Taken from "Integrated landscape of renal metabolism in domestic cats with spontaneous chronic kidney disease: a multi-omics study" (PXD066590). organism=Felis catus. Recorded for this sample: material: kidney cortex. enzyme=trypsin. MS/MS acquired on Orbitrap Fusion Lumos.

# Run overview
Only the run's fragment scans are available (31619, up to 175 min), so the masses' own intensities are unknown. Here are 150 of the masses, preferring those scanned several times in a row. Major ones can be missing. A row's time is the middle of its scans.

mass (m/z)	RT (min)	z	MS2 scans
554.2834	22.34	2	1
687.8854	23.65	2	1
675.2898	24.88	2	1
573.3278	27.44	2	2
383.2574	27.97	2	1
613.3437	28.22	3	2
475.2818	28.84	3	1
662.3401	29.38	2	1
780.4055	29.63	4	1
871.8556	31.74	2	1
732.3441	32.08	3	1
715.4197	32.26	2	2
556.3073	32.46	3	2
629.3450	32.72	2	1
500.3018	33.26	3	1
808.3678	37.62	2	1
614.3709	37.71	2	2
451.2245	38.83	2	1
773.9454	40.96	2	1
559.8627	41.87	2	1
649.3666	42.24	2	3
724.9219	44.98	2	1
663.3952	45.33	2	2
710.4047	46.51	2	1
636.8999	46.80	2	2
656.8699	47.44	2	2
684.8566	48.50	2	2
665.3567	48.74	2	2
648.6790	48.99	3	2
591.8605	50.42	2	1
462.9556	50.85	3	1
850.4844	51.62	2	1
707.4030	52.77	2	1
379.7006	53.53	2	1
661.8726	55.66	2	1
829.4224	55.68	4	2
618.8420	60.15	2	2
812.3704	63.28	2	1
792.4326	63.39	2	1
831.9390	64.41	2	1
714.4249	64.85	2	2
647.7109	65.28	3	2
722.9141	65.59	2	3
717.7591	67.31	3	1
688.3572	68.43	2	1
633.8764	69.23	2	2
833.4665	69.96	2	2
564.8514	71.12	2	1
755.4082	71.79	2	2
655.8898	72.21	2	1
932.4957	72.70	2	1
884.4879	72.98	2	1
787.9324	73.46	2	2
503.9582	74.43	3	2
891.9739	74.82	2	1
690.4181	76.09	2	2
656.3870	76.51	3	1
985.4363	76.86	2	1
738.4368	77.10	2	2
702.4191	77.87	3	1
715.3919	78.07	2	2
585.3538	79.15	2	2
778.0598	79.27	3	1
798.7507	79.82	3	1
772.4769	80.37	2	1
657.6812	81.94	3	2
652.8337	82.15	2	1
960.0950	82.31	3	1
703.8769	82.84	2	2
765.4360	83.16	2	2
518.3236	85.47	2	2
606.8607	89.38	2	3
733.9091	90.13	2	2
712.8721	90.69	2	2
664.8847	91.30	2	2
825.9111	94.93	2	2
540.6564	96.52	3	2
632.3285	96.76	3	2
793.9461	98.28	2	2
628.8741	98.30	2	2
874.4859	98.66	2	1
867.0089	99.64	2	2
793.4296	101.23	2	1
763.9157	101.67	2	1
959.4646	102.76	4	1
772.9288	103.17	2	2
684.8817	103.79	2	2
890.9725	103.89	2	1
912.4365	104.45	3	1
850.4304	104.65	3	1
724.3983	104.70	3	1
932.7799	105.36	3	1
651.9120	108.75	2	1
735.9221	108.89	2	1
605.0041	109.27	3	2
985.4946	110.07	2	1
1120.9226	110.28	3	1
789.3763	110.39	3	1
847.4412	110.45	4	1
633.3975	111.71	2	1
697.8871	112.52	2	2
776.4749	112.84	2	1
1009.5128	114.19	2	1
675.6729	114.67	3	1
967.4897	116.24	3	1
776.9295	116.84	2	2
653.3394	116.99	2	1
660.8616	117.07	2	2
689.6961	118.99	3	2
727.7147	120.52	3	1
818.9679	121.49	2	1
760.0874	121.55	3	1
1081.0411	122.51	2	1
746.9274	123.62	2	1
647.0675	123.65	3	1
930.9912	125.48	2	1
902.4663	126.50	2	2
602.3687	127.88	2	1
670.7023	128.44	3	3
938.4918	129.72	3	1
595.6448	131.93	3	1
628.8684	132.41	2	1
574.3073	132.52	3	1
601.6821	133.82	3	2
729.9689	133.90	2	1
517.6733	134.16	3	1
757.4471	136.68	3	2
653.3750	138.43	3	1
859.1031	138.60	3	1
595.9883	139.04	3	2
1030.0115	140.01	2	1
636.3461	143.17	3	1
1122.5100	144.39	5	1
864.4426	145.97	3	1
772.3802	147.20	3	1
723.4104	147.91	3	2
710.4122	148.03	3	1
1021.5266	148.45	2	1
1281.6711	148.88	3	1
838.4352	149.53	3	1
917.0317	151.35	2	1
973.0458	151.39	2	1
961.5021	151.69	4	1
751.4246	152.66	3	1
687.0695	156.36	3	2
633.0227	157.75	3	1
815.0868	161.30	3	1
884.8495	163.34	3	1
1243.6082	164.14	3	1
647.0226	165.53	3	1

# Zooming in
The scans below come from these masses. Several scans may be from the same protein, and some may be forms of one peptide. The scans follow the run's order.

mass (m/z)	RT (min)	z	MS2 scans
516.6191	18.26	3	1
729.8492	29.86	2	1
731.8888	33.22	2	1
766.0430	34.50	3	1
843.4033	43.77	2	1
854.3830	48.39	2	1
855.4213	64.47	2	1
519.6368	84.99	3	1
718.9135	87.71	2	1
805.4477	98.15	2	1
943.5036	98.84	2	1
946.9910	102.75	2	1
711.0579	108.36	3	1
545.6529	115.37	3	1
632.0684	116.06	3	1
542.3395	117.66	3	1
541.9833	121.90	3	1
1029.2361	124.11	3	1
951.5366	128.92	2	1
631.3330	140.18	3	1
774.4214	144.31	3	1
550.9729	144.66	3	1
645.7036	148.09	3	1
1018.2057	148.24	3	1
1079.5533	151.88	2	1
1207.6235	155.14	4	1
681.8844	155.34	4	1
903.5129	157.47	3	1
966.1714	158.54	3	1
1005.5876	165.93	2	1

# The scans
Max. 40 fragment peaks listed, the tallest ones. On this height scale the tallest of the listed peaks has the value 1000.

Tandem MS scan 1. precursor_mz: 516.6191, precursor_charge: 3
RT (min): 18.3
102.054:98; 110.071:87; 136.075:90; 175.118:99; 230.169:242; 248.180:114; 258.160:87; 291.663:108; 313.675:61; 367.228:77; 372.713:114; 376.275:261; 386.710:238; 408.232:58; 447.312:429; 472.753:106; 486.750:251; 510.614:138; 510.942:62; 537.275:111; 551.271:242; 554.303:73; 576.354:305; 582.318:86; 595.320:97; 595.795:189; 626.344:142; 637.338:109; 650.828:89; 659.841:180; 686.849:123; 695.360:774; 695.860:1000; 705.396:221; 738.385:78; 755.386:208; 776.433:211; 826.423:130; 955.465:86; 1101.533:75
Sequence: (+229.16)-ERQEAEEAK(+229.16)
Match probability: 99%
Other possibilities: none
Peak labels: Imm-E = 102.054; tag ion = 230.169; b2(2+) = 258.160; b3-NH3(2+) = 313.675; y1 = 376.275; b4(2+) = 386.710; y2 = 447.312; b6(2+) = 486.750; parent-H2O(3+) = 510.614; parent-NH3(3+) = 510.942; b7(2+) = 551.271; y3 = 576.354; y8(2+) = 595.320; b3-NH3 = 626.344; y4 = 705.396; b4-NH3 = 755.386; y5 = 776.433; b5-NH3 = 826.423; b6-NH3 = 955.465; b7 = 1101.533

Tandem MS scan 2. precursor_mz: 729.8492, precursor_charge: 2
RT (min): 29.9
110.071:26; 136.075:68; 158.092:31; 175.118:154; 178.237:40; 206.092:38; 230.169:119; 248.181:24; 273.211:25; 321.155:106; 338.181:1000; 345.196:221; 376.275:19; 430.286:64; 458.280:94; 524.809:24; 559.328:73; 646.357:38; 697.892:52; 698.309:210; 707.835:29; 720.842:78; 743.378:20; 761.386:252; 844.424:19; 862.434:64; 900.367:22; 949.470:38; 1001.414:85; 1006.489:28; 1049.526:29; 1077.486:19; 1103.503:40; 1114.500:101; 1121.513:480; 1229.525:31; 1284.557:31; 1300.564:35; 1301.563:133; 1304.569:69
Sequence: (+229.16)-DITSDTSGDYR
Match probability: 99%
Other possibilities: none
Peak labels: Imm-Y = 136.075; y1-NH3 = 158.092; y1 = 175.118; tag ion = 230.169; y2-NH3 = 321.155; y2 = 338.181; b1 = 345.196; a2 = 430.286; b2 = 458.280; b3 = 559.328; b4 = 646.357; y6 = 698.309; parent-H2O(2+) = 720.842; b5-H2O = 743.378; b5 = 761.386; b6-H2O = 844.424; b6 = 862.434; y8 = 900.367; b7 = 949.470; y9 = 1001.414; b8 = 1006.489; b9-H2O = 1103.503; y10 = 1114.500; b9 = 1121.513

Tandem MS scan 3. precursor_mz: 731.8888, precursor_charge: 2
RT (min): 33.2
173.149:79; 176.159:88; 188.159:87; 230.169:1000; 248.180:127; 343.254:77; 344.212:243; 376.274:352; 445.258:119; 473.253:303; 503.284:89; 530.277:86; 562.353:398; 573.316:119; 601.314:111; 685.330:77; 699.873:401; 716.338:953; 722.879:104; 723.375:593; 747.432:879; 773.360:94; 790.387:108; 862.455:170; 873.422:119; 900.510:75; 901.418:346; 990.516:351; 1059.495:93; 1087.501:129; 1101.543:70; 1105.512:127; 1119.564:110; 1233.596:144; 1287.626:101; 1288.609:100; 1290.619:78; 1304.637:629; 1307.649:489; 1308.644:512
Sequence: (+229.16)-NEGADGQWK(+229.16)
Match probability: 99%
Other possibilities: none
Peak labels: tag ion = 230.169; b1 = 344.212; y1 = 376.274; a2 = 445.258; b2 = 473.253; b3 = 530.277; y2 = 562.353; a4 = 573.316; b4 = 601.314; b5 = 716.338; parent-H2O(2+) = 722.879; parent-NH3(2+) = 723.375; y4 = 747.432; b6 = 773.360; y5 = 862.455; a7 = 873.422; b7 = 901.418; y7 = 990.516; a8 = 1059.495; b8 = 1087.501; y8-H2O = 1101.543; y8 = 1119.564

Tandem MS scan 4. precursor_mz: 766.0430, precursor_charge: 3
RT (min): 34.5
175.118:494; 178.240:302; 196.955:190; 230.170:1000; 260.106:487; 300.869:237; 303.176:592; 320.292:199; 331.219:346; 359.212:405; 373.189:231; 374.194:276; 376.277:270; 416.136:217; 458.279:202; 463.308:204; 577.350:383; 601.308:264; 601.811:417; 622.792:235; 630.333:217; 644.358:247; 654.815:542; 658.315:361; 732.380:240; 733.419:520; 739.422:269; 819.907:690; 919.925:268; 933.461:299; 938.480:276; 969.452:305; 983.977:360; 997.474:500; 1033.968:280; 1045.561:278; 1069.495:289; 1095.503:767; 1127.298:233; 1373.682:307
Sequence: (+229.16)-EVWSAGEGRPGGPEPEEQR
Match probability: 90%
Other possibilities: none
Peak labels: y1 = 175.118; tag ion = 230.170; y2 = 303.176; a1 = 331.219; b1 = 359.212; internal VWS = 373.189; b2 = 458.279; b9(2+) = 601.308; b3 = 644.358; y12(2+) = 654.815; y5 = 658.315; b14(2+) = 819.907; y17(2+) = 919.925; y18(2+) = 969.452; b17(2+) = 997.474; y10 = 1095.503

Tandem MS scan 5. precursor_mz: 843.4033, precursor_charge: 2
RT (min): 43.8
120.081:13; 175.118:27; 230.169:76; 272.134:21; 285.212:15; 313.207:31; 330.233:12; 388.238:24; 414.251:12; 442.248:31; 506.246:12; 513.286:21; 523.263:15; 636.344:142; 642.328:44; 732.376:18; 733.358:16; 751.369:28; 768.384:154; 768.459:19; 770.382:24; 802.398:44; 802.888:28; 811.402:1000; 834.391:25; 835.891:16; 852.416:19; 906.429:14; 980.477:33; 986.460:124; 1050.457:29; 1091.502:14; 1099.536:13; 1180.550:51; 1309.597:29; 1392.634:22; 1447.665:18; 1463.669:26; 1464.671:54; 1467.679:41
Sequence: (+229.16)-M(+15.99)EAEQTDLSFNR
Match probability: 99%
Other possibilities: none
Peak labels: Imm-F = 120.081; y1 = 175.118; tag ion = 230.169; y2-NH3 = 272.134; b2-CH4SO = 442.248; b2 = 506.246; b3-CH4SO = 513.286; y4 = 523.263; y5 = 636.344; b4-CH4SO = 642.328; y6-H2O = 733.358; y6 = 751.369; b5-CH4SO = 770.382; parent-CH4SO(2+) = 811.402; b5 = 834.391; y7 = 852.416; y8 = 980.477; b7-CH4SO = 986.460; b7 = 1050.457; y9-H2O = 1091.502; b8-CH4SO = 1099.536; y10 = 1180.550; y11 = 1309.597

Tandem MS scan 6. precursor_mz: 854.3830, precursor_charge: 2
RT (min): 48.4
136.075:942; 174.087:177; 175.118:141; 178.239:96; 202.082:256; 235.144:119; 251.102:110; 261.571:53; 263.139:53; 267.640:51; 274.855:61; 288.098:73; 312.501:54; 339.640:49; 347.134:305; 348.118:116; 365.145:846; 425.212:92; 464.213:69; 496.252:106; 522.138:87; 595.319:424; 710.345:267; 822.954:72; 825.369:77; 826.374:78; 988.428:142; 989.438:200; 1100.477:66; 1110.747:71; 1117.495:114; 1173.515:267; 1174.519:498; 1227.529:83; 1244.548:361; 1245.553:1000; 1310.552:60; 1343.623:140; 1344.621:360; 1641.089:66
Sequence: NSYVAGQYDDVASYR
Match probability: 99%
Other possibilities: none
Peak labels: Imm-Y = 136.075; a2 = 174.087; y1 = 175.118; b2 = 202.082; internal YV-CO = 235.144; internal SY = 251.102; internal YV = 263.139; b3-H2O = 347.134; b3-NH3 = 348.118; b3 = 365.145; y3 = 425.212; b4 = 464.213; y4 = 496.252; y5 = 595.319; y6 = 710.345; y7 = 825.369; y7+i = 826.374; y8 = 988.428; y10 = 1173.515; y11-NH3 = 1227.529; y11 = 1244.548; y12 = 1343.623

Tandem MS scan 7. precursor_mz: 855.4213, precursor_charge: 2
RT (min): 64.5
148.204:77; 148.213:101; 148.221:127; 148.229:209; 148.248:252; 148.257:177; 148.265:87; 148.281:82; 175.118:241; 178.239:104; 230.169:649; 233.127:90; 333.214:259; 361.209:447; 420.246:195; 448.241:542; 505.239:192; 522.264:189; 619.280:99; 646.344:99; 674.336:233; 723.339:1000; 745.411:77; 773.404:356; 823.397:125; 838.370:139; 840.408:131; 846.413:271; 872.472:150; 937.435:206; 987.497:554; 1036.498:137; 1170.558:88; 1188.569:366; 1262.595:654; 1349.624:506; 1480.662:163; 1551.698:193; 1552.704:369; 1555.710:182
Sequence: (+229.16)-MSPEVVDSNPYSR
Match probability: 99%
Other possibilities: none
Peak labels: y1 = 175.118; tag ion = 230.169; a1 = 333.214; b1 = 361.209; a2 = 420.246; b2 = 448.241; y4-NH3 = 505.239; y4 = 522.264; y5-NH3 = 619.280; a4 = 646.344; b4 = 674.336; y6 = 723.339; a5 = 745.411; b5 = 773.404; y7 = 838.370; parent-H2O(2+) = 846.413; b6 = 872.472; y8 = 937.435; b7 = 987.497; y9 = 1036.498; b9-H2O = 1170.558; b9 = 1188.569; y11 = 1262.595; y12 = 1349.624

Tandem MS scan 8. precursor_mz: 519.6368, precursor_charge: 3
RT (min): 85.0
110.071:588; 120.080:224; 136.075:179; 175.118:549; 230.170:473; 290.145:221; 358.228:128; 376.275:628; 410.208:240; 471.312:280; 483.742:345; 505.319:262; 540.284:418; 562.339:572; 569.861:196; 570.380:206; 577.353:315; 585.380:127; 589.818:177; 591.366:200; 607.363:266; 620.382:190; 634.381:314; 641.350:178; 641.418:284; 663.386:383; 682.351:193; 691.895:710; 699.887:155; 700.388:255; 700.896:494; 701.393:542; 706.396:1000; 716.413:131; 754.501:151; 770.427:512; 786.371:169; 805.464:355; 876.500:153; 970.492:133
Sequence: (+229.16)-QLVALLRDEDR
Match probability: 99%
Other possibilities: none
Peak labels: y1 = 175.118; tag ion = 230.170; y2 = 290.145; b1 = 358.228; b2 = 471.312; b8(2+) = 569.861; b3 = 570.380; b9(2+) = 634.381; b4 = 641.418; b10(2+) = 691.895; b5 = 754.501; y6-NH3 = 786.371; y8-NH3 = 970.492

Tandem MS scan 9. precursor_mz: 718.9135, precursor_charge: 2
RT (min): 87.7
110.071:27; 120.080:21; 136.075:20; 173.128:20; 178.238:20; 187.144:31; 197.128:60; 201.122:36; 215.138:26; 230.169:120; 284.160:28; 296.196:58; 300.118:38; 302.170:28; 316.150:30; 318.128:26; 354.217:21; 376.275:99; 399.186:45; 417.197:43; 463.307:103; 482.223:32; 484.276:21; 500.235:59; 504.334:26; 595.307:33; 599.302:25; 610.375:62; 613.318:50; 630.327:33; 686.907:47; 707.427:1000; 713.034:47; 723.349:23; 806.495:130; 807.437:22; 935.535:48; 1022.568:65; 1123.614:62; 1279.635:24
Sequence: ITVTSEVPFSK(+229.16)
Match probability: 99%
Other possibilities: none
Peak labels: Imm-F = 120.080; internal TV-CO = 173.128; a2 = 187.144; b2-H2O = 197.128; internal TV = 201.122; b2 = 215.138; tag ion = 230.169; internal TVT-H2O = 284.160; b3-H2O = 296.196; internal TSE-H2O = 300.118; internal TVT = 302.170; internal SEV = 316.150; internal TSE = 318.128; y1 = 376.275; internal VTSE = 417.197; y2 = 463.307; b5-H2O = 484.276; y3 = 610.375; b6-H2O = 613.318; y4 = 707.427; y5 = 806.495; y6 = 935.535; y7 = 1022.568; y8 = 1123.614

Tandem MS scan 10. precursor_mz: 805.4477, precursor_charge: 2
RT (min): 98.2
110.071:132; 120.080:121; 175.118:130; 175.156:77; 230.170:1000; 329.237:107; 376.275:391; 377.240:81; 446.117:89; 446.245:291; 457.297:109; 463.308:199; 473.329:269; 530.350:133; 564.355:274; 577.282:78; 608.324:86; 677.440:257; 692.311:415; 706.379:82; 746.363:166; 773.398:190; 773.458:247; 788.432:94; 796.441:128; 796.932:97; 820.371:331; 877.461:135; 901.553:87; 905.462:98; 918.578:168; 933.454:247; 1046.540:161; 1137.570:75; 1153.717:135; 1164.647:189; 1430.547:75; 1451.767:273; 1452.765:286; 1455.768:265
Sequence: (+229.16)-TDMDQIITSK(+229.16)
Match probability: 99%
Other possibilities: none
Peak labels: tag ion = 230.170; y1 = 376.275; b2 = 446.245; y2 = 463.308; y3 = 564.355; b3 = 577.282; y4 = 677.440; b4 = 692.311; parent-H2O(2+) = 796.441; parent-NH3(2+) = 796.932; b5 = 820.371; y6-NH3 = 901.553; a6 = 905.462; y6 = 918.578; b6 = 933.454; b7 = 1046.540; y8 = 1164.647

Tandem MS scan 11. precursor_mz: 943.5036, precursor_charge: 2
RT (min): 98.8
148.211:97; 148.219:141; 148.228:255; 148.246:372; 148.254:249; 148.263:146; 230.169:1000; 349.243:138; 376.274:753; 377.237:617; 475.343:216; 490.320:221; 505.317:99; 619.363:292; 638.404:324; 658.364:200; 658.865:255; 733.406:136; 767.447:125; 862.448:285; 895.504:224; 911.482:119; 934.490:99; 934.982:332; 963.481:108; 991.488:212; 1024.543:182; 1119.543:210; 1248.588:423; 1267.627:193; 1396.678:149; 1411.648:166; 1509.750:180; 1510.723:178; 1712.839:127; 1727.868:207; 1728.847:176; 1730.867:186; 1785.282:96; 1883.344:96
Sequence: (+229.16)-FIENEEQEYVK(+229.16)
Match probability: 99%
Other possibilities: none
Peak labels: tag ion = 230.169; a1 = 349.243; y1 = 376.274; b1 = 377.237; y2 = 475.343; b2 = 490.320; b3 = 619.363; y3 = 638.404; b4 = 733.406; y4 = 767.447; b5 = 862.448; y5 = 895.504; parent-H2O(2+) = 934.490; parent-NH3(2+) = 934.982; b6 = 991.488; y6 = 1024.543; b7 = 1119.543; b8 = 1248.588; y8 = 1267.627; y9 = 1396.678; b9 = 1411.648; y10 = 1509.750; b10 = 1510.723

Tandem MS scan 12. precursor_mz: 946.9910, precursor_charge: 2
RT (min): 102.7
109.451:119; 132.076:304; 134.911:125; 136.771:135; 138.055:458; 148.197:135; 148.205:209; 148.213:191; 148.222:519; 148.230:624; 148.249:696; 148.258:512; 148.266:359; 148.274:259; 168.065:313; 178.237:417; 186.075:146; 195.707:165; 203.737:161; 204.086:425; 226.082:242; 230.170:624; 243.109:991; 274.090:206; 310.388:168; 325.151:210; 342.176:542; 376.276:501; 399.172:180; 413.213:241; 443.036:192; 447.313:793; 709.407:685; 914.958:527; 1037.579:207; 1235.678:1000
Sequence: NQVAMNPTNTIFDAK(+229.16)
Match probability: 99%
Other possibilities: none
Peak labels: b2-NH3 = 226.082; tag ion = 230.170; b2 = 243.109; b3-NH3 = 325.151; b3 = 342.176; y1 = 376.276; b4 = 413.213; y2 = 447.313; y4 = 709.407; y7 = 1037.579; y9 = 1235.678

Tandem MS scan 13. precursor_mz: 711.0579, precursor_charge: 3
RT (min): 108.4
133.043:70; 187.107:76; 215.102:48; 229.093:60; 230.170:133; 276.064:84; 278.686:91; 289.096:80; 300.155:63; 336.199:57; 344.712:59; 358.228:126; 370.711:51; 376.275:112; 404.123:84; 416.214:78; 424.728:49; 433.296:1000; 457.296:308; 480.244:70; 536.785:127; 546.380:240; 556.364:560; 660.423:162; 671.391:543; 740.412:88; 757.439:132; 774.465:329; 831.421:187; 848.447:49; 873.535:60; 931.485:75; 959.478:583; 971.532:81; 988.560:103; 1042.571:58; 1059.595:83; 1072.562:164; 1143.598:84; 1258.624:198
Sequence: (+229.16)-QVVDC(+57.02)QLADVNNIGK(+229.16)
Match probability: 99%
Other possibilities: none
Peak labels: Imm-C(cam) = 133.043; internal VD-CO = 187.107; internal VD = 215.102; internal NN = 229.093; tag ion = 230.170; internal DC(+57.02) = 276.064; internal C(+57.02)Q = 289.096; internal LAD = 300.155; b1 = 358.228; y1 = 376.275; internal DC(+57.02)Q = 404.123; y2 = 433.296; b2 = 457.296; y3 = 546.380; b3 = 556.364; y4 = 660.423; b4 = 671.391; y5-NH3 = 757.439; y5 = 774.465; b5 = 831.421; y6 = 873.535; a6 = 931.485; b6 = 959.478; y7-NH3 = 971.532; y7 = 988.560; y8-NH3 = 1042.571; y8 = 1059.595; b7 = 1072.562; b8 = 1143.598; b9 = 1258.624

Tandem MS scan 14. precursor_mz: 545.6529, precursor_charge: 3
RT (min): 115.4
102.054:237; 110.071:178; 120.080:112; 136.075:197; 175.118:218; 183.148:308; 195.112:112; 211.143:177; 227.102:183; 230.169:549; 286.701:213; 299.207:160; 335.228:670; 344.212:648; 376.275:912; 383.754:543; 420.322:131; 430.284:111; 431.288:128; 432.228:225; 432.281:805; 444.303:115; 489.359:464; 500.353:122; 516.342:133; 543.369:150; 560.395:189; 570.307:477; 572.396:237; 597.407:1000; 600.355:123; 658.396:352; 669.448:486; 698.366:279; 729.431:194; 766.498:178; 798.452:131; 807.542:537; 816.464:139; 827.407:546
Sequence: (+229.16)-NPEQEPIPLVLR picked at isotope +1
Match probability: 99%
Other possibilities: none
Peak labels: Imm-E = 102.054; y1 = 175.118; tag ion = 230.169; y5(2+) = 299.207; b1 = 344.212; y4 = 500.353; b3 = 570.307; y5 = 597.407; b4 = 698.366; y7 = 807.542; b5 = 827.407

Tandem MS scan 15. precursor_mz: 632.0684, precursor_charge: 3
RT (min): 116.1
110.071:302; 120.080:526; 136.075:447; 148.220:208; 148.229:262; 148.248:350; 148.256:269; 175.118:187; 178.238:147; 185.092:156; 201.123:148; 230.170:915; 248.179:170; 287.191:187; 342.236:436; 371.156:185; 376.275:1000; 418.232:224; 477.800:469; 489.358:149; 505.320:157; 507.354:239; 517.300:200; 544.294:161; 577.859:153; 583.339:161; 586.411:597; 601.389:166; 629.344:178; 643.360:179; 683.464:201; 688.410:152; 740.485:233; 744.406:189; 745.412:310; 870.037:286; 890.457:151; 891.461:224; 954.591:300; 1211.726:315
Sequence: (+229.16)-LREVLNISGPPLK(+229.16)
Match probability: 99%
Other possibilities: none
Peak labels: tag ion = 230.170; y4(2+) = 342.236; y1 = 376.275; b6(2+) = 477.800; y2 = 489.358; b8(2+) = 577.859; y3 = 586.411; y4 = 683.464; y5 = 740.485; b6 = 954.591; b9 = 1211.726

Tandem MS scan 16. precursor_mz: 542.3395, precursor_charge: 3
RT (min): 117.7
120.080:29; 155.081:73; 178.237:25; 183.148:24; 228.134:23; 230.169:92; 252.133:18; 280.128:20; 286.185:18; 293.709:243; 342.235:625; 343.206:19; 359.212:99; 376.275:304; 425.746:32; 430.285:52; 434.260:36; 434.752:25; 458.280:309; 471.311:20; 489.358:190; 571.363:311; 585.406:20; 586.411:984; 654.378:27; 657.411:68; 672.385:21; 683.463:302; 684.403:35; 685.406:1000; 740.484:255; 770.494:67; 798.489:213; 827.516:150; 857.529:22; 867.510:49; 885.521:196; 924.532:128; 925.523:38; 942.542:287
Relative to scan 15, the neutral mass is about 269.19 Da lighter. Shared peaks include scan 15's y1, y2, y3, y4, y4(2+) and y5. Shifted by that mass: scan 15's b6 to 685.406 (b4 here), b9 to 942.542 (b7 here).
Sequence: (+229.16)-EVLNISGPPLK(+229.16)
Match probability: 99%
Other possibilities: none
Peak labels: internal GP = 155.081; internal LN = 228.134; tag ion = 230.169; internal GPP = 252.133; y3(2+) = 293.709; y4(2+) = 342.235; b1 = 359.212; y1 = 376.275; a2 = 430.285; b2 = 458.280; y2 = 489.358; b3 = 571.363; y3 = 586.411; a4 = 657.411; y4 = 683.463; b4 = 685.406; y5 = 740.484; a5 = 770.494; b5 = 798.489; y6 = 827.516; a6 = 857.529; b6-H2O = 867.510; b6 = 885.521; b7-H2O = 924.532; b7-NH3 = 925.523; b7 = 942.542

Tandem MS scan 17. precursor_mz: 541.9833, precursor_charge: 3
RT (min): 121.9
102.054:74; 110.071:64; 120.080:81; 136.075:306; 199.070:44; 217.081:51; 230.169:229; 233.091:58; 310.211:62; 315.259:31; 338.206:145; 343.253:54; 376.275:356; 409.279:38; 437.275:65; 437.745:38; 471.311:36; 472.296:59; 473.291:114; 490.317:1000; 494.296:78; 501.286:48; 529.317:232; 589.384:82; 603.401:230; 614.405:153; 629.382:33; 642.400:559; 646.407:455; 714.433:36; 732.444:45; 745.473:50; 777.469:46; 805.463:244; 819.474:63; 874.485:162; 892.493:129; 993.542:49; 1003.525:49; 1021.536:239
Sequence: (+229.16)-IEGLYSELNK(+229.16)
Match probability: 99%
Other possibilities: none
Peak labels: Imm-E = 102.054; Imm-Y = 136.075; internal SE-H2O = 199.070; internal SE = 217.081; tag ion = 230.169; a1 = 315.259; b1 = 343.253; y1 = 376.275; b2 = 472.296; y2-NH3 = 473.291; y2 = 490.317; b3 = 529.317; y3 = 603.401; a4 = 614.405; b4 = 642.400; y4-H2O = 714.433; y4 = 732.444; a5 = 777.469; b5 = 805.463; y5 = 819.474; b6-H2O = 874.485; b6 = 892.493; a7 = 993.542; b7-H2O = 1003.525; b7 = 1021.536

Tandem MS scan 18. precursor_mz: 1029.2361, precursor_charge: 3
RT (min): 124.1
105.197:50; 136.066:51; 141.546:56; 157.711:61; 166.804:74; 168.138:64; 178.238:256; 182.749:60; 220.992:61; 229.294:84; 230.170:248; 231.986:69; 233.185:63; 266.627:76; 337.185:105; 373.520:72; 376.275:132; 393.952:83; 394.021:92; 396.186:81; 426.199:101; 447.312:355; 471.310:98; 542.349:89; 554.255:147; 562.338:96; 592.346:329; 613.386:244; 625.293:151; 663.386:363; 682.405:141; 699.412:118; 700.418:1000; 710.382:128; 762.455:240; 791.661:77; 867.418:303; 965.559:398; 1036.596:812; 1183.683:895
Sequence: (+229.16)-LQAASPPAAPPSGSQALEPGPGLVTDAK(+229.16)
Match probability: 90%
Other possibilities: none
Peak labels: tag ion = 230.170; internal PPAA = 337.185; y1 = 376.275; internal PPSGS = 426.199; y2 = 447.312; b2 = 471.310; b3 = 542.349; internal PPSGSQ = 554.255; y3 = 562.338; y10(2+) = 592.346; b4 = 613.386; y4 = 663.386; b5-H2O = 682.405; b5 = 700.418; y5 = 762.455; b8 = 965.559; b9 = 1036.596; y10 = 1183.683

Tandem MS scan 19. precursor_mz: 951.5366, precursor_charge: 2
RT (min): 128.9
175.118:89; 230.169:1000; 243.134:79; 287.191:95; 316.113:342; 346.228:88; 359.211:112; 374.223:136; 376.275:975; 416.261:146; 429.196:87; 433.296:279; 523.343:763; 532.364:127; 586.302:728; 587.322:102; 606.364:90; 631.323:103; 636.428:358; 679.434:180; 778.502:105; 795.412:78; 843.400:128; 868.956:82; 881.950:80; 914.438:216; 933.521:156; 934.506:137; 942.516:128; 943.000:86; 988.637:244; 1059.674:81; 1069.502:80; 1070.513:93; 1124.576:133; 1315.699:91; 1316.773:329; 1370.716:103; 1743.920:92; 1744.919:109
Sequence: (+229.16)-GSPN(+0.98)AGEAPLVFVGK(+229.16)
Match probability: 98%
Other possibilities: none
Peak labels: tag ion = 230.169; b1 = 287.191; a2 = 346.228; b2 = 374.223; y1 = 376.275; y2 = 433.296; y3 = 532.364; b4 = 586.302; y4 = 679.434; y5 = 778.502; b7 = 843.400; b8 = 914.438; y7 = 988.637; y8 = 1059.674; b10 = 1124.576; y11 = 1316.773; b12 = 1370.716

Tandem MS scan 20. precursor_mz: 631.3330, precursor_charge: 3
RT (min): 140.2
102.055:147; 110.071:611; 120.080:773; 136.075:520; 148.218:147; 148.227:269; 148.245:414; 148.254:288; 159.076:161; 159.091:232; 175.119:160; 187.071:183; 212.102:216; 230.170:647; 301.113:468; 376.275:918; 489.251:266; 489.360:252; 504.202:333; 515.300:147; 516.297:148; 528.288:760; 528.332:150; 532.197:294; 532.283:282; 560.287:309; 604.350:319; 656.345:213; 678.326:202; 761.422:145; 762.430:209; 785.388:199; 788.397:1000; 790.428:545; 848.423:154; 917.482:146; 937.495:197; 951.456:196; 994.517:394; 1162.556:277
Sequence: (+229.16)-SLSSWFGLEQPAAGGR
Match probability: 99%
Other possibilities: none
Peak labels: Imm-E = 102.055; Imm-F = 120.080; Imm-W = 159.091; y1 = 175.119; tag ion = 230.170; y6 = 528.288; b4 = 604.350; y7 = 656.345; a5 = 762.430; y8 = 785.388; y15(2+) = 788.397; b5 = 790.428; b6 = 937.495; b7 = 994.517

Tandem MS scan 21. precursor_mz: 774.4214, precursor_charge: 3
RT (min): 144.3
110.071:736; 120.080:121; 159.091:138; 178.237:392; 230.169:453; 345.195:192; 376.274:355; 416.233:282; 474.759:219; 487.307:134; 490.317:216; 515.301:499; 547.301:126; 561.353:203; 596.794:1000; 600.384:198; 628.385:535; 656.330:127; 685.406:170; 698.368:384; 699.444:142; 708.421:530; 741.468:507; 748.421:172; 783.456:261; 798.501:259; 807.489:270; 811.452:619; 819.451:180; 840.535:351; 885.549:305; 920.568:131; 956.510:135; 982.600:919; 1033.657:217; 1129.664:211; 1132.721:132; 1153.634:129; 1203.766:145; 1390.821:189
Sequence: (+229.16)-TFYGLHEDFPSVVVVGLGR
Match probability: 90%
Other possibilities: none
Peak labels: Imm-H = 110.071; Imm-F = 120.080; tag ion = 230.169; b6(2+) = 474.759; b8(2+) = 596.794; y6 = 600.384; b4 = 698.368; y7 = 699.444; a5 = 783.456; b5 = 811.452; y9 = 885.549; y10 = 982.600; y11 = 1129.664

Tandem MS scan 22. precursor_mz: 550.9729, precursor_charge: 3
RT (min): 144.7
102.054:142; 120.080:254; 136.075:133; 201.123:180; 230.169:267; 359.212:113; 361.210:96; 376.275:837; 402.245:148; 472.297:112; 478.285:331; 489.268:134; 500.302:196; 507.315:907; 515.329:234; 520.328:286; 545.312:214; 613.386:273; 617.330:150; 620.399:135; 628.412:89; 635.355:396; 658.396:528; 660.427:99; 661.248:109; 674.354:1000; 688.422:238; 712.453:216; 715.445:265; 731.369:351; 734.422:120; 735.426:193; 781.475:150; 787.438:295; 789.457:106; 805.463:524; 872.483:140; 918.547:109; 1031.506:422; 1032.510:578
Sequence: (+229.16)-ELSDLEDLMK(+229.16)
Match probability: 99%
Other possibilities: none
Peak labels: Imm-E = 102.054; tag ion = 230.169; b1 = 359.212; y1 = 376.275; b2 = 472.297; y2 = 507.315; y3 = 620.399; b4 = 674.354; y4 = 735.426; b5 = 787.438; b7 = 1031.506

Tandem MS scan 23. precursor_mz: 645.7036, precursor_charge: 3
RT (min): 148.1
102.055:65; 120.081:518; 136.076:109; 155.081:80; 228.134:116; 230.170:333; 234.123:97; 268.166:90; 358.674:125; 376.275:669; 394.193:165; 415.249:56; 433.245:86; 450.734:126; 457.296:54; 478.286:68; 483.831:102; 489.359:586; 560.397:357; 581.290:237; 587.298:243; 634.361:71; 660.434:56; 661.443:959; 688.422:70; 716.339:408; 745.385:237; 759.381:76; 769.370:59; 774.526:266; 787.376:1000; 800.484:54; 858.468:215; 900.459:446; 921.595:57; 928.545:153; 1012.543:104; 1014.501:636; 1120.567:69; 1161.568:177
Sequence: (+229.16)-NAGDEALNFITAIK(+229.16)
Match probability: 99%
Other possibilities: none
Peak labels: Imm-E = 102.055; Imm-F = 120.081; internal LN = 228.134; tag ion = 230.170; y1 = 376.275; b2 = 415.249; internal FITA = 433.245; y2 = 489.359; y3 = 560.397; b4 = 587.298; y4 = 661.443; b5 = 716.339; a6 = 759.381; b6-H2O = 769.370; y5 = 774.526; b6 = 787.376; b7 = 900.459; y6 = 921.595; b8 = 1014.501; b9 = 1161.568

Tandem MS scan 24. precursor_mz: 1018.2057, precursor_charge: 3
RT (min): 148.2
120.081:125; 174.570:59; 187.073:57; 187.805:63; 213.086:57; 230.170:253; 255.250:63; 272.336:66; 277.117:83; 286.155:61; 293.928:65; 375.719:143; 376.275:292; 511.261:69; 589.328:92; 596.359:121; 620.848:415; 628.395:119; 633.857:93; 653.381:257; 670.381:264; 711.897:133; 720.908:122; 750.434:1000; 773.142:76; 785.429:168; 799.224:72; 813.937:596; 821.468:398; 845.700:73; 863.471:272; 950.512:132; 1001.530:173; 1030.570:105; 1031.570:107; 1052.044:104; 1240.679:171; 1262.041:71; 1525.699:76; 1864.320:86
Sequence: (+229.16)-RLEWPLSEVTEGVFETEAPGGYK(+229.16)
Match probability: 99%
Other possibilities: none
Peak labels: Imm-F = 120.081; internal EG = 187.073; tag ion = 230.170; internal FE = 277.117; y5(2+) = 375.719; y1 = 376.275; y3 = 596.359; b8(2+) = 620.848; b3 = 628.395; y4 = 653.381; b9(2+) = 670.381; b10-H2O(2+) = 711.897; b10(2+) = 720.908; y5 = 750.434; b11(2+) = 785.429; b12(2+) = 813.937; y6 = 821.468; b13(2+) = 863.471; y7 = 950.512; b15(2+) = 1001.530; b16(2+) = 1052.044; b8 = 1240.679

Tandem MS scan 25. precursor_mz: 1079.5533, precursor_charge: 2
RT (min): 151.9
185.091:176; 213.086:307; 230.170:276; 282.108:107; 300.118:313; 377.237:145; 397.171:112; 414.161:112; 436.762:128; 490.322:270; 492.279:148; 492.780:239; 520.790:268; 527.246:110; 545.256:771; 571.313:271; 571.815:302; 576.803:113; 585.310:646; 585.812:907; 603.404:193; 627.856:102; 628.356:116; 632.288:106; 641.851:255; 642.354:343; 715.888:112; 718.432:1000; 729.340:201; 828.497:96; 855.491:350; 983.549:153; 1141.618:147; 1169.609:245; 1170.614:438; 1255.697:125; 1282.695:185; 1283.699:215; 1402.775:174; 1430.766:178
Sequence: (+229.16)-FLLDHQGELFPSPDSGGL
Match probability: 99%
Other possibilities: none
Peak labels: tag ion = 230.170; internal SPD-H2O = 282.108; internal SPD = 300.118; b1 = 377.237; internal PSPD = 397.171; internal PDSGG = 414.161; b2 = 490.322; y6-H2O = 527.246; y6 = 545.256; b3 = 603.404; y7 = 632.288; b9(2+) = 641.851; b9(2+)+i = 642.354; b4 = 718.432; y8 = 729.340; b5 = 855.491; b6 = 983.549; a8 = 1141.618; b8 = 1169.609; b9 = 1282.695; b9+i = 1283.699

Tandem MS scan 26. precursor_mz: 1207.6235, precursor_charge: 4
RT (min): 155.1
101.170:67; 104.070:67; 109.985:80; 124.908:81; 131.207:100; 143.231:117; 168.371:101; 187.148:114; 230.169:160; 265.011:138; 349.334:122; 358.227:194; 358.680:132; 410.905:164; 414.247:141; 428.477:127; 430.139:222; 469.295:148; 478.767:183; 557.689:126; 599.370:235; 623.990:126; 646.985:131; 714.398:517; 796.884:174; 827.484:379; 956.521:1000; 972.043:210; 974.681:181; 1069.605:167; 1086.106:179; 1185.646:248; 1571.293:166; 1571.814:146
Sequence: (+229.16)-QIQDLEISSVEVDPC(+57.02)GDAQAAAEGAVLGLYEYDDLK(+229.16)QK(+229.16) picked at isotope +2
Match probability: 60%
Other possibilities: none
Peak labels: tag ion = 230.169; b1 = 358.227; internal DPC(+57.02)G = 430.139; b3 = 599.370; b4 = 714.398; b5 = 827.484; b6 = 956.521; y12(2+) = 972.043; y4 = 974.681; b7 = 1069.605; y17(2+) = 1185.646

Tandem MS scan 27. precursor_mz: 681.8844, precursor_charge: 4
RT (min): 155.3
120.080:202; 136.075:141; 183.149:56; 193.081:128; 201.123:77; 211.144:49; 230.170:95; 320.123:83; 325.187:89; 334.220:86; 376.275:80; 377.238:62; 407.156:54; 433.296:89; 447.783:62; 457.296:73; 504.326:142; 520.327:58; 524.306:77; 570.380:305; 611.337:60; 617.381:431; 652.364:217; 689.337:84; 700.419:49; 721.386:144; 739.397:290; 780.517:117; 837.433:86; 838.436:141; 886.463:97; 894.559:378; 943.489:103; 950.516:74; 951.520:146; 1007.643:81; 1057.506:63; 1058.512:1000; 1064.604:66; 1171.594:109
Sequence: (+229.16)-LNLPINIVGLAPLC(+57.02)ENM(+15.99)PSGK(+229.16)
Match probability: 99%
Other possibilities: none
Peak labels: tag ion = 230.170; internal NLP = 325.187; y1 = 376.275; y2 = 433.296; b2 = 457.296; y3 = 520.327; b3 = 570.380; y4 = 617.381; y10(2+) = 689.337; y5-CH4SO = 700.419; b5 = 780.517; b6 = 894.559; b7 = 1007.643

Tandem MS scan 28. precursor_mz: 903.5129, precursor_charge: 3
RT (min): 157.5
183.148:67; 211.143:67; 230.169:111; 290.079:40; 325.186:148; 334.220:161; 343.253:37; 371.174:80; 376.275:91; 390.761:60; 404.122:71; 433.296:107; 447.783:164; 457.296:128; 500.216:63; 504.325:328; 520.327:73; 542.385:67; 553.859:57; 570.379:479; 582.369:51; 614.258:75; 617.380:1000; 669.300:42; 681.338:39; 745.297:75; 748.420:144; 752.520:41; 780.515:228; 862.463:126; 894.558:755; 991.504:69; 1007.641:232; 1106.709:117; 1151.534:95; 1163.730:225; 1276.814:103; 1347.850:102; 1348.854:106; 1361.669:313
Compared with scan 27, this peptide measures about 15.99 Da lighter. The peaks in common include that scan's b3, b5, b6, b7, y1, y2, y3 and y4. Shifted by that mass, divided by the ion's charge: scan 27's y10(2+) to 681.338.
Sequence: (+229.16)-LNLPINIVGLAPLC(+57.02)ENMPSGK(+229.16)
Match probability: 99%
Other possibilities: none
Peak labels: internal LP-CO = 183.148; internal LP = 211.143; tag ion = 230.169; internal C(+57.02)E = 290.079; internal NLP = 325.186; b1 = 343.253; internal PLC(+57.02) = 371.174; y1 = 376.275; internal C(+57.02)EN = 404.122; y2 = 433.296; b2 = 457.296; internal PLC(+57.02)E = 500.216; y3 = 520.327; a3 = 542.385; b3 = 570.379; internal PLC(+57.02)EN = 614.258; y4 = 617.380; y10(2+) = 681.338; internal PLC(+57.02)ENM = 745.297; y5 = 748.420; a5 = 752.520; b5 = 780.515; y6 = 862.463; b6 = 894.558; y7 = 991.504; b7 = 1007.641; b8 = 1106.709; y8 = 1151.534; b9 = 1163.730; b10 = 1276.814; b11 = 1347.850; b11+i = 1348.854; y10 = 1361.669

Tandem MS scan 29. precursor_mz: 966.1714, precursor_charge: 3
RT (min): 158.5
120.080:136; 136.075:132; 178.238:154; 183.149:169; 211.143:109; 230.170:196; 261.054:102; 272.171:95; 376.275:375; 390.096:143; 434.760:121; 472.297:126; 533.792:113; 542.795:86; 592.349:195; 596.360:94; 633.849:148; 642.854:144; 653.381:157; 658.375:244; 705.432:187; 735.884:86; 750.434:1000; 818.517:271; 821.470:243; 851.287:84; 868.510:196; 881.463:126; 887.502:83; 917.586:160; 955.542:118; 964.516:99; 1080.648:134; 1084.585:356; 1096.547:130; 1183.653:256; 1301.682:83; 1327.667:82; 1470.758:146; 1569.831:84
Against scan 24, this peptide measures about 156.10 Da lighter. Shared peaks include scan 24's y1, y3, y4, y5 and y6. Shifted by that mass: scan 24's b3 to 472.297 (b2 here), b8 to 1084.585 (b7 here).
Sequence: (+229.16)-LEWPLSEVTEGVFETEAPGGYK(+229.16)
Match probability: 99%
Other possibilities: none
Peak labels: Imm-F = 120.080; Imm-Y = 136.075; internal PL-CO = 183.149; internal PL = 211.143; tag ion = 230.170; y1 = 376.275; b2 = 472.297; y3 = 596.360; y4 = 653.381; b3 = 658.375; y5 = 750.434; y6 = 821.470; b5 = 868.510; b6 = 955.542; b7 = 1084.585; b8 = 1183.653; y10 = 1327.667; b11 = 1470.758; b12 = 1569.831

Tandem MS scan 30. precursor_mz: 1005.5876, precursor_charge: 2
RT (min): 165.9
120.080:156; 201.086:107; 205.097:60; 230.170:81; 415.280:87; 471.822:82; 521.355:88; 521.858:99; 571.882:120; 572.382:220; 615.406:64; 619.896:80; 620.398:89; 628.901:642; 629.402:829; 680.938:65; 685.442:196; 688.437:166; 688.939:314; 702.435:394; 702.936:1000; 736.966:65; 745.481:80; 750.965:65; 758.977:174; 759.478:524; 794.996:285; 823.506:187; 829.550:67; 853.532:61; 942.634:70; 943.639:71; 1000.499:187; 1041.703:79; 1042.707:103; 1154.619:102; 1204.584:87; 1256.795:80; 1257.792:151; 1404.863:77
Sequence: (+229.16)-LK(+229.16)EIVTNFLAGFEA
Match probability: 90%
Other possibilities: none
Peak labels: Imm-F = 120.080; y2-H2O = 201.086; tag ion = 230.170; b7-H2O(2+) = 619.896; b7-H2O(2+)+i = 620.398; b7(2+) = 628.901; b7(2+)+i = 629.402; b8(2+) = 702.435; b9(2+) = 758.977; b3 = 829.550; b4 = 942.634; b4+i = 943.639; b5 = 1041.703; b7 = 1256.795

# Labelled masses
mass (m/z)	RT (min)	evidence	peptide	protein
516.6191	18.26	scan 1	(+229.16)-ERQEAEEAK(+229.16)	MSN
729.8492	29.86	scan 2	(+229.16)-DITSDTSGDYR	ANXA1
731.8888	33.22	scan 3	(+229.16)-NEGADGQWK(+229.16)	SERBP1
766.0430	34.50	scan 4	(+229.16)-EVWSAGEGRPGGPEPEEQR	NES
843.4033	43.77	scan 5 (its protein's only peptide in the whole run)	(+229.16)-M(+15.99)EAEQTDLSFNR	B2M (rests on one peptide)
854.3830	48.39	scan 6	NSYVAGQYDDVASYR	G6PD
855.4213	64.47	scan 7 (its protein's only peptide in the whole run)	(+229.16)-MSPEVVDSNPYSR	UBA5 (rests on one peptide)
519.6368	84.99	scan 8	(+229.16)-QLVALLRDEDR	EPN1
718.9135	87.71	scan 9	ITVTSEVPFSK(+229.16)	RPL22
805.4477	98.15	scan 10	(+229.16)-TDMDQIITSK(+229.16)	NIBAN2
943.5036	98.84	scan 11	(+229.16)-FIENEEQEYVK(+229.16)	ANXA1
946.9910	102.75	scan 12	NQVAMNPTNTIFDAK(+229.16)	a variant or close relative of HSPA8
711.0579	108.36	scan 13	(+229.16)-QVVDC(+57.02)QLADVNNIGK(+229.16)	LAP3
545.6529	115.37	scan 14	(+229.16)-NPEQEPIPLVLR picked at isotope +1	ARHGAP1
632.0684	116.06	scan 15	(+229.16)-LREVLNISGPPLK(+229.16)	LAP3
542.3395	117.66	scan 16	(+229.16)-EVLNISGPPLK(+229.16)	LAP3
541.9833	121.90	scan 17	(+229.16)-IEGLYSELNK(+229.16)	CYP24A1
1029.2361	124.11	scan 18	(+229.16)-LQAASPPAAPPSGSQALEPGPGLVTDAK(+229.16)	PRKAR2A
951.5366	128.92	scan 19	(+229.16)-GSPN(+0.98)AGEAPLVFVGK(+229.16)	LAP3
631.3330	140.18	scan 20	(+229.16)-SLSSWFGLEQPAAGGR	SYAP1
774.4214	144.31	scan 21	(+229.16)-TFYGLHEDFPSVVVVGLGR	LAP3
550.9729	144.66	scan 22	(+229.16)-ELSDLEDLMK(+229.16)	CALB2
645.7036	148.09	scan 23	(+229.16)-NAGDEALNFITAIK(+229.16)	CYP24A1
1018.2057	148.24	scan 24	(+229.16)-RLEWPLSEVTEGVFETEAPGGYK(+229.16)	CALB2
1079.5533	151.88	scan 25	(+229.16)-FLLDHQGELFPSPDSGGL	ARHGAP1
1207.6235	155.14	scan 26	(+229.16)-QIQDLEISSVEVDPC(+57.02)GDAQAAAEGAVLGLYEYDDLK(+229.16)QK(+229.16) picked at isotope +2 (uncertain)	LAP3, if the peptide is right
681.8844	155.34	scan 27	(+229.16)-LNLPINIVGLAPLC(+57.02)ENM(+15.99)PSGK(+229.16)	LAP3
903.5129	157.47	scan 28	(+229.16)-LNLPINIVGLAPLC(+57.02)ENMPSGK(+229.16)	LAP3
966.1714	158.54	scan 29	(+229.16)-LEWPLSEVTEGVFETEAPGGYK(+229.16)	CALB2
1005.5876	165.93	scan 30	(+229.16)-LK(+229.16)EIVTNFLAGFEA	ATP5F1A

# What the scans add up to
- Scans 2 and 11: 2 peptides of Annexin (ANXA1, A0ABI7YAP7). These scans cover residues 32-42 and 186-196 of its 364 residues.
- Scans 13, 15, 16, 19, 21, 27 and 28: 6 peptides of Cytosol aminopeptidase (LAP3, A0ABI7ZFA4). These scans cover residues 67-79, 85-103, 268-282, 322-342 and 441-455 of its 519 residues. Scan 26 may belong here too.
- Scans 14 and 25: 2 peptides of Rho GTPase activating protein 1 (ARHGAP1, A0ABI7XRD5). These scans cover residues 253-264 and 422-439 of its 439 residues.
- Scans 17 and 23: 2 peptides of Cytochrome P450 family 24 subfamily A member 1 (CYP24A1, A0ABI7WHY5). These scans cover residues 200-209 and 230-243 of its 514 residues.
- Scans 22, 24 and 29: 3 peptides of VOC domain-containing protein (CALB2, A0ABI8ANG1). These scans cover residues 109-131 and 217-226 of its 343 residues.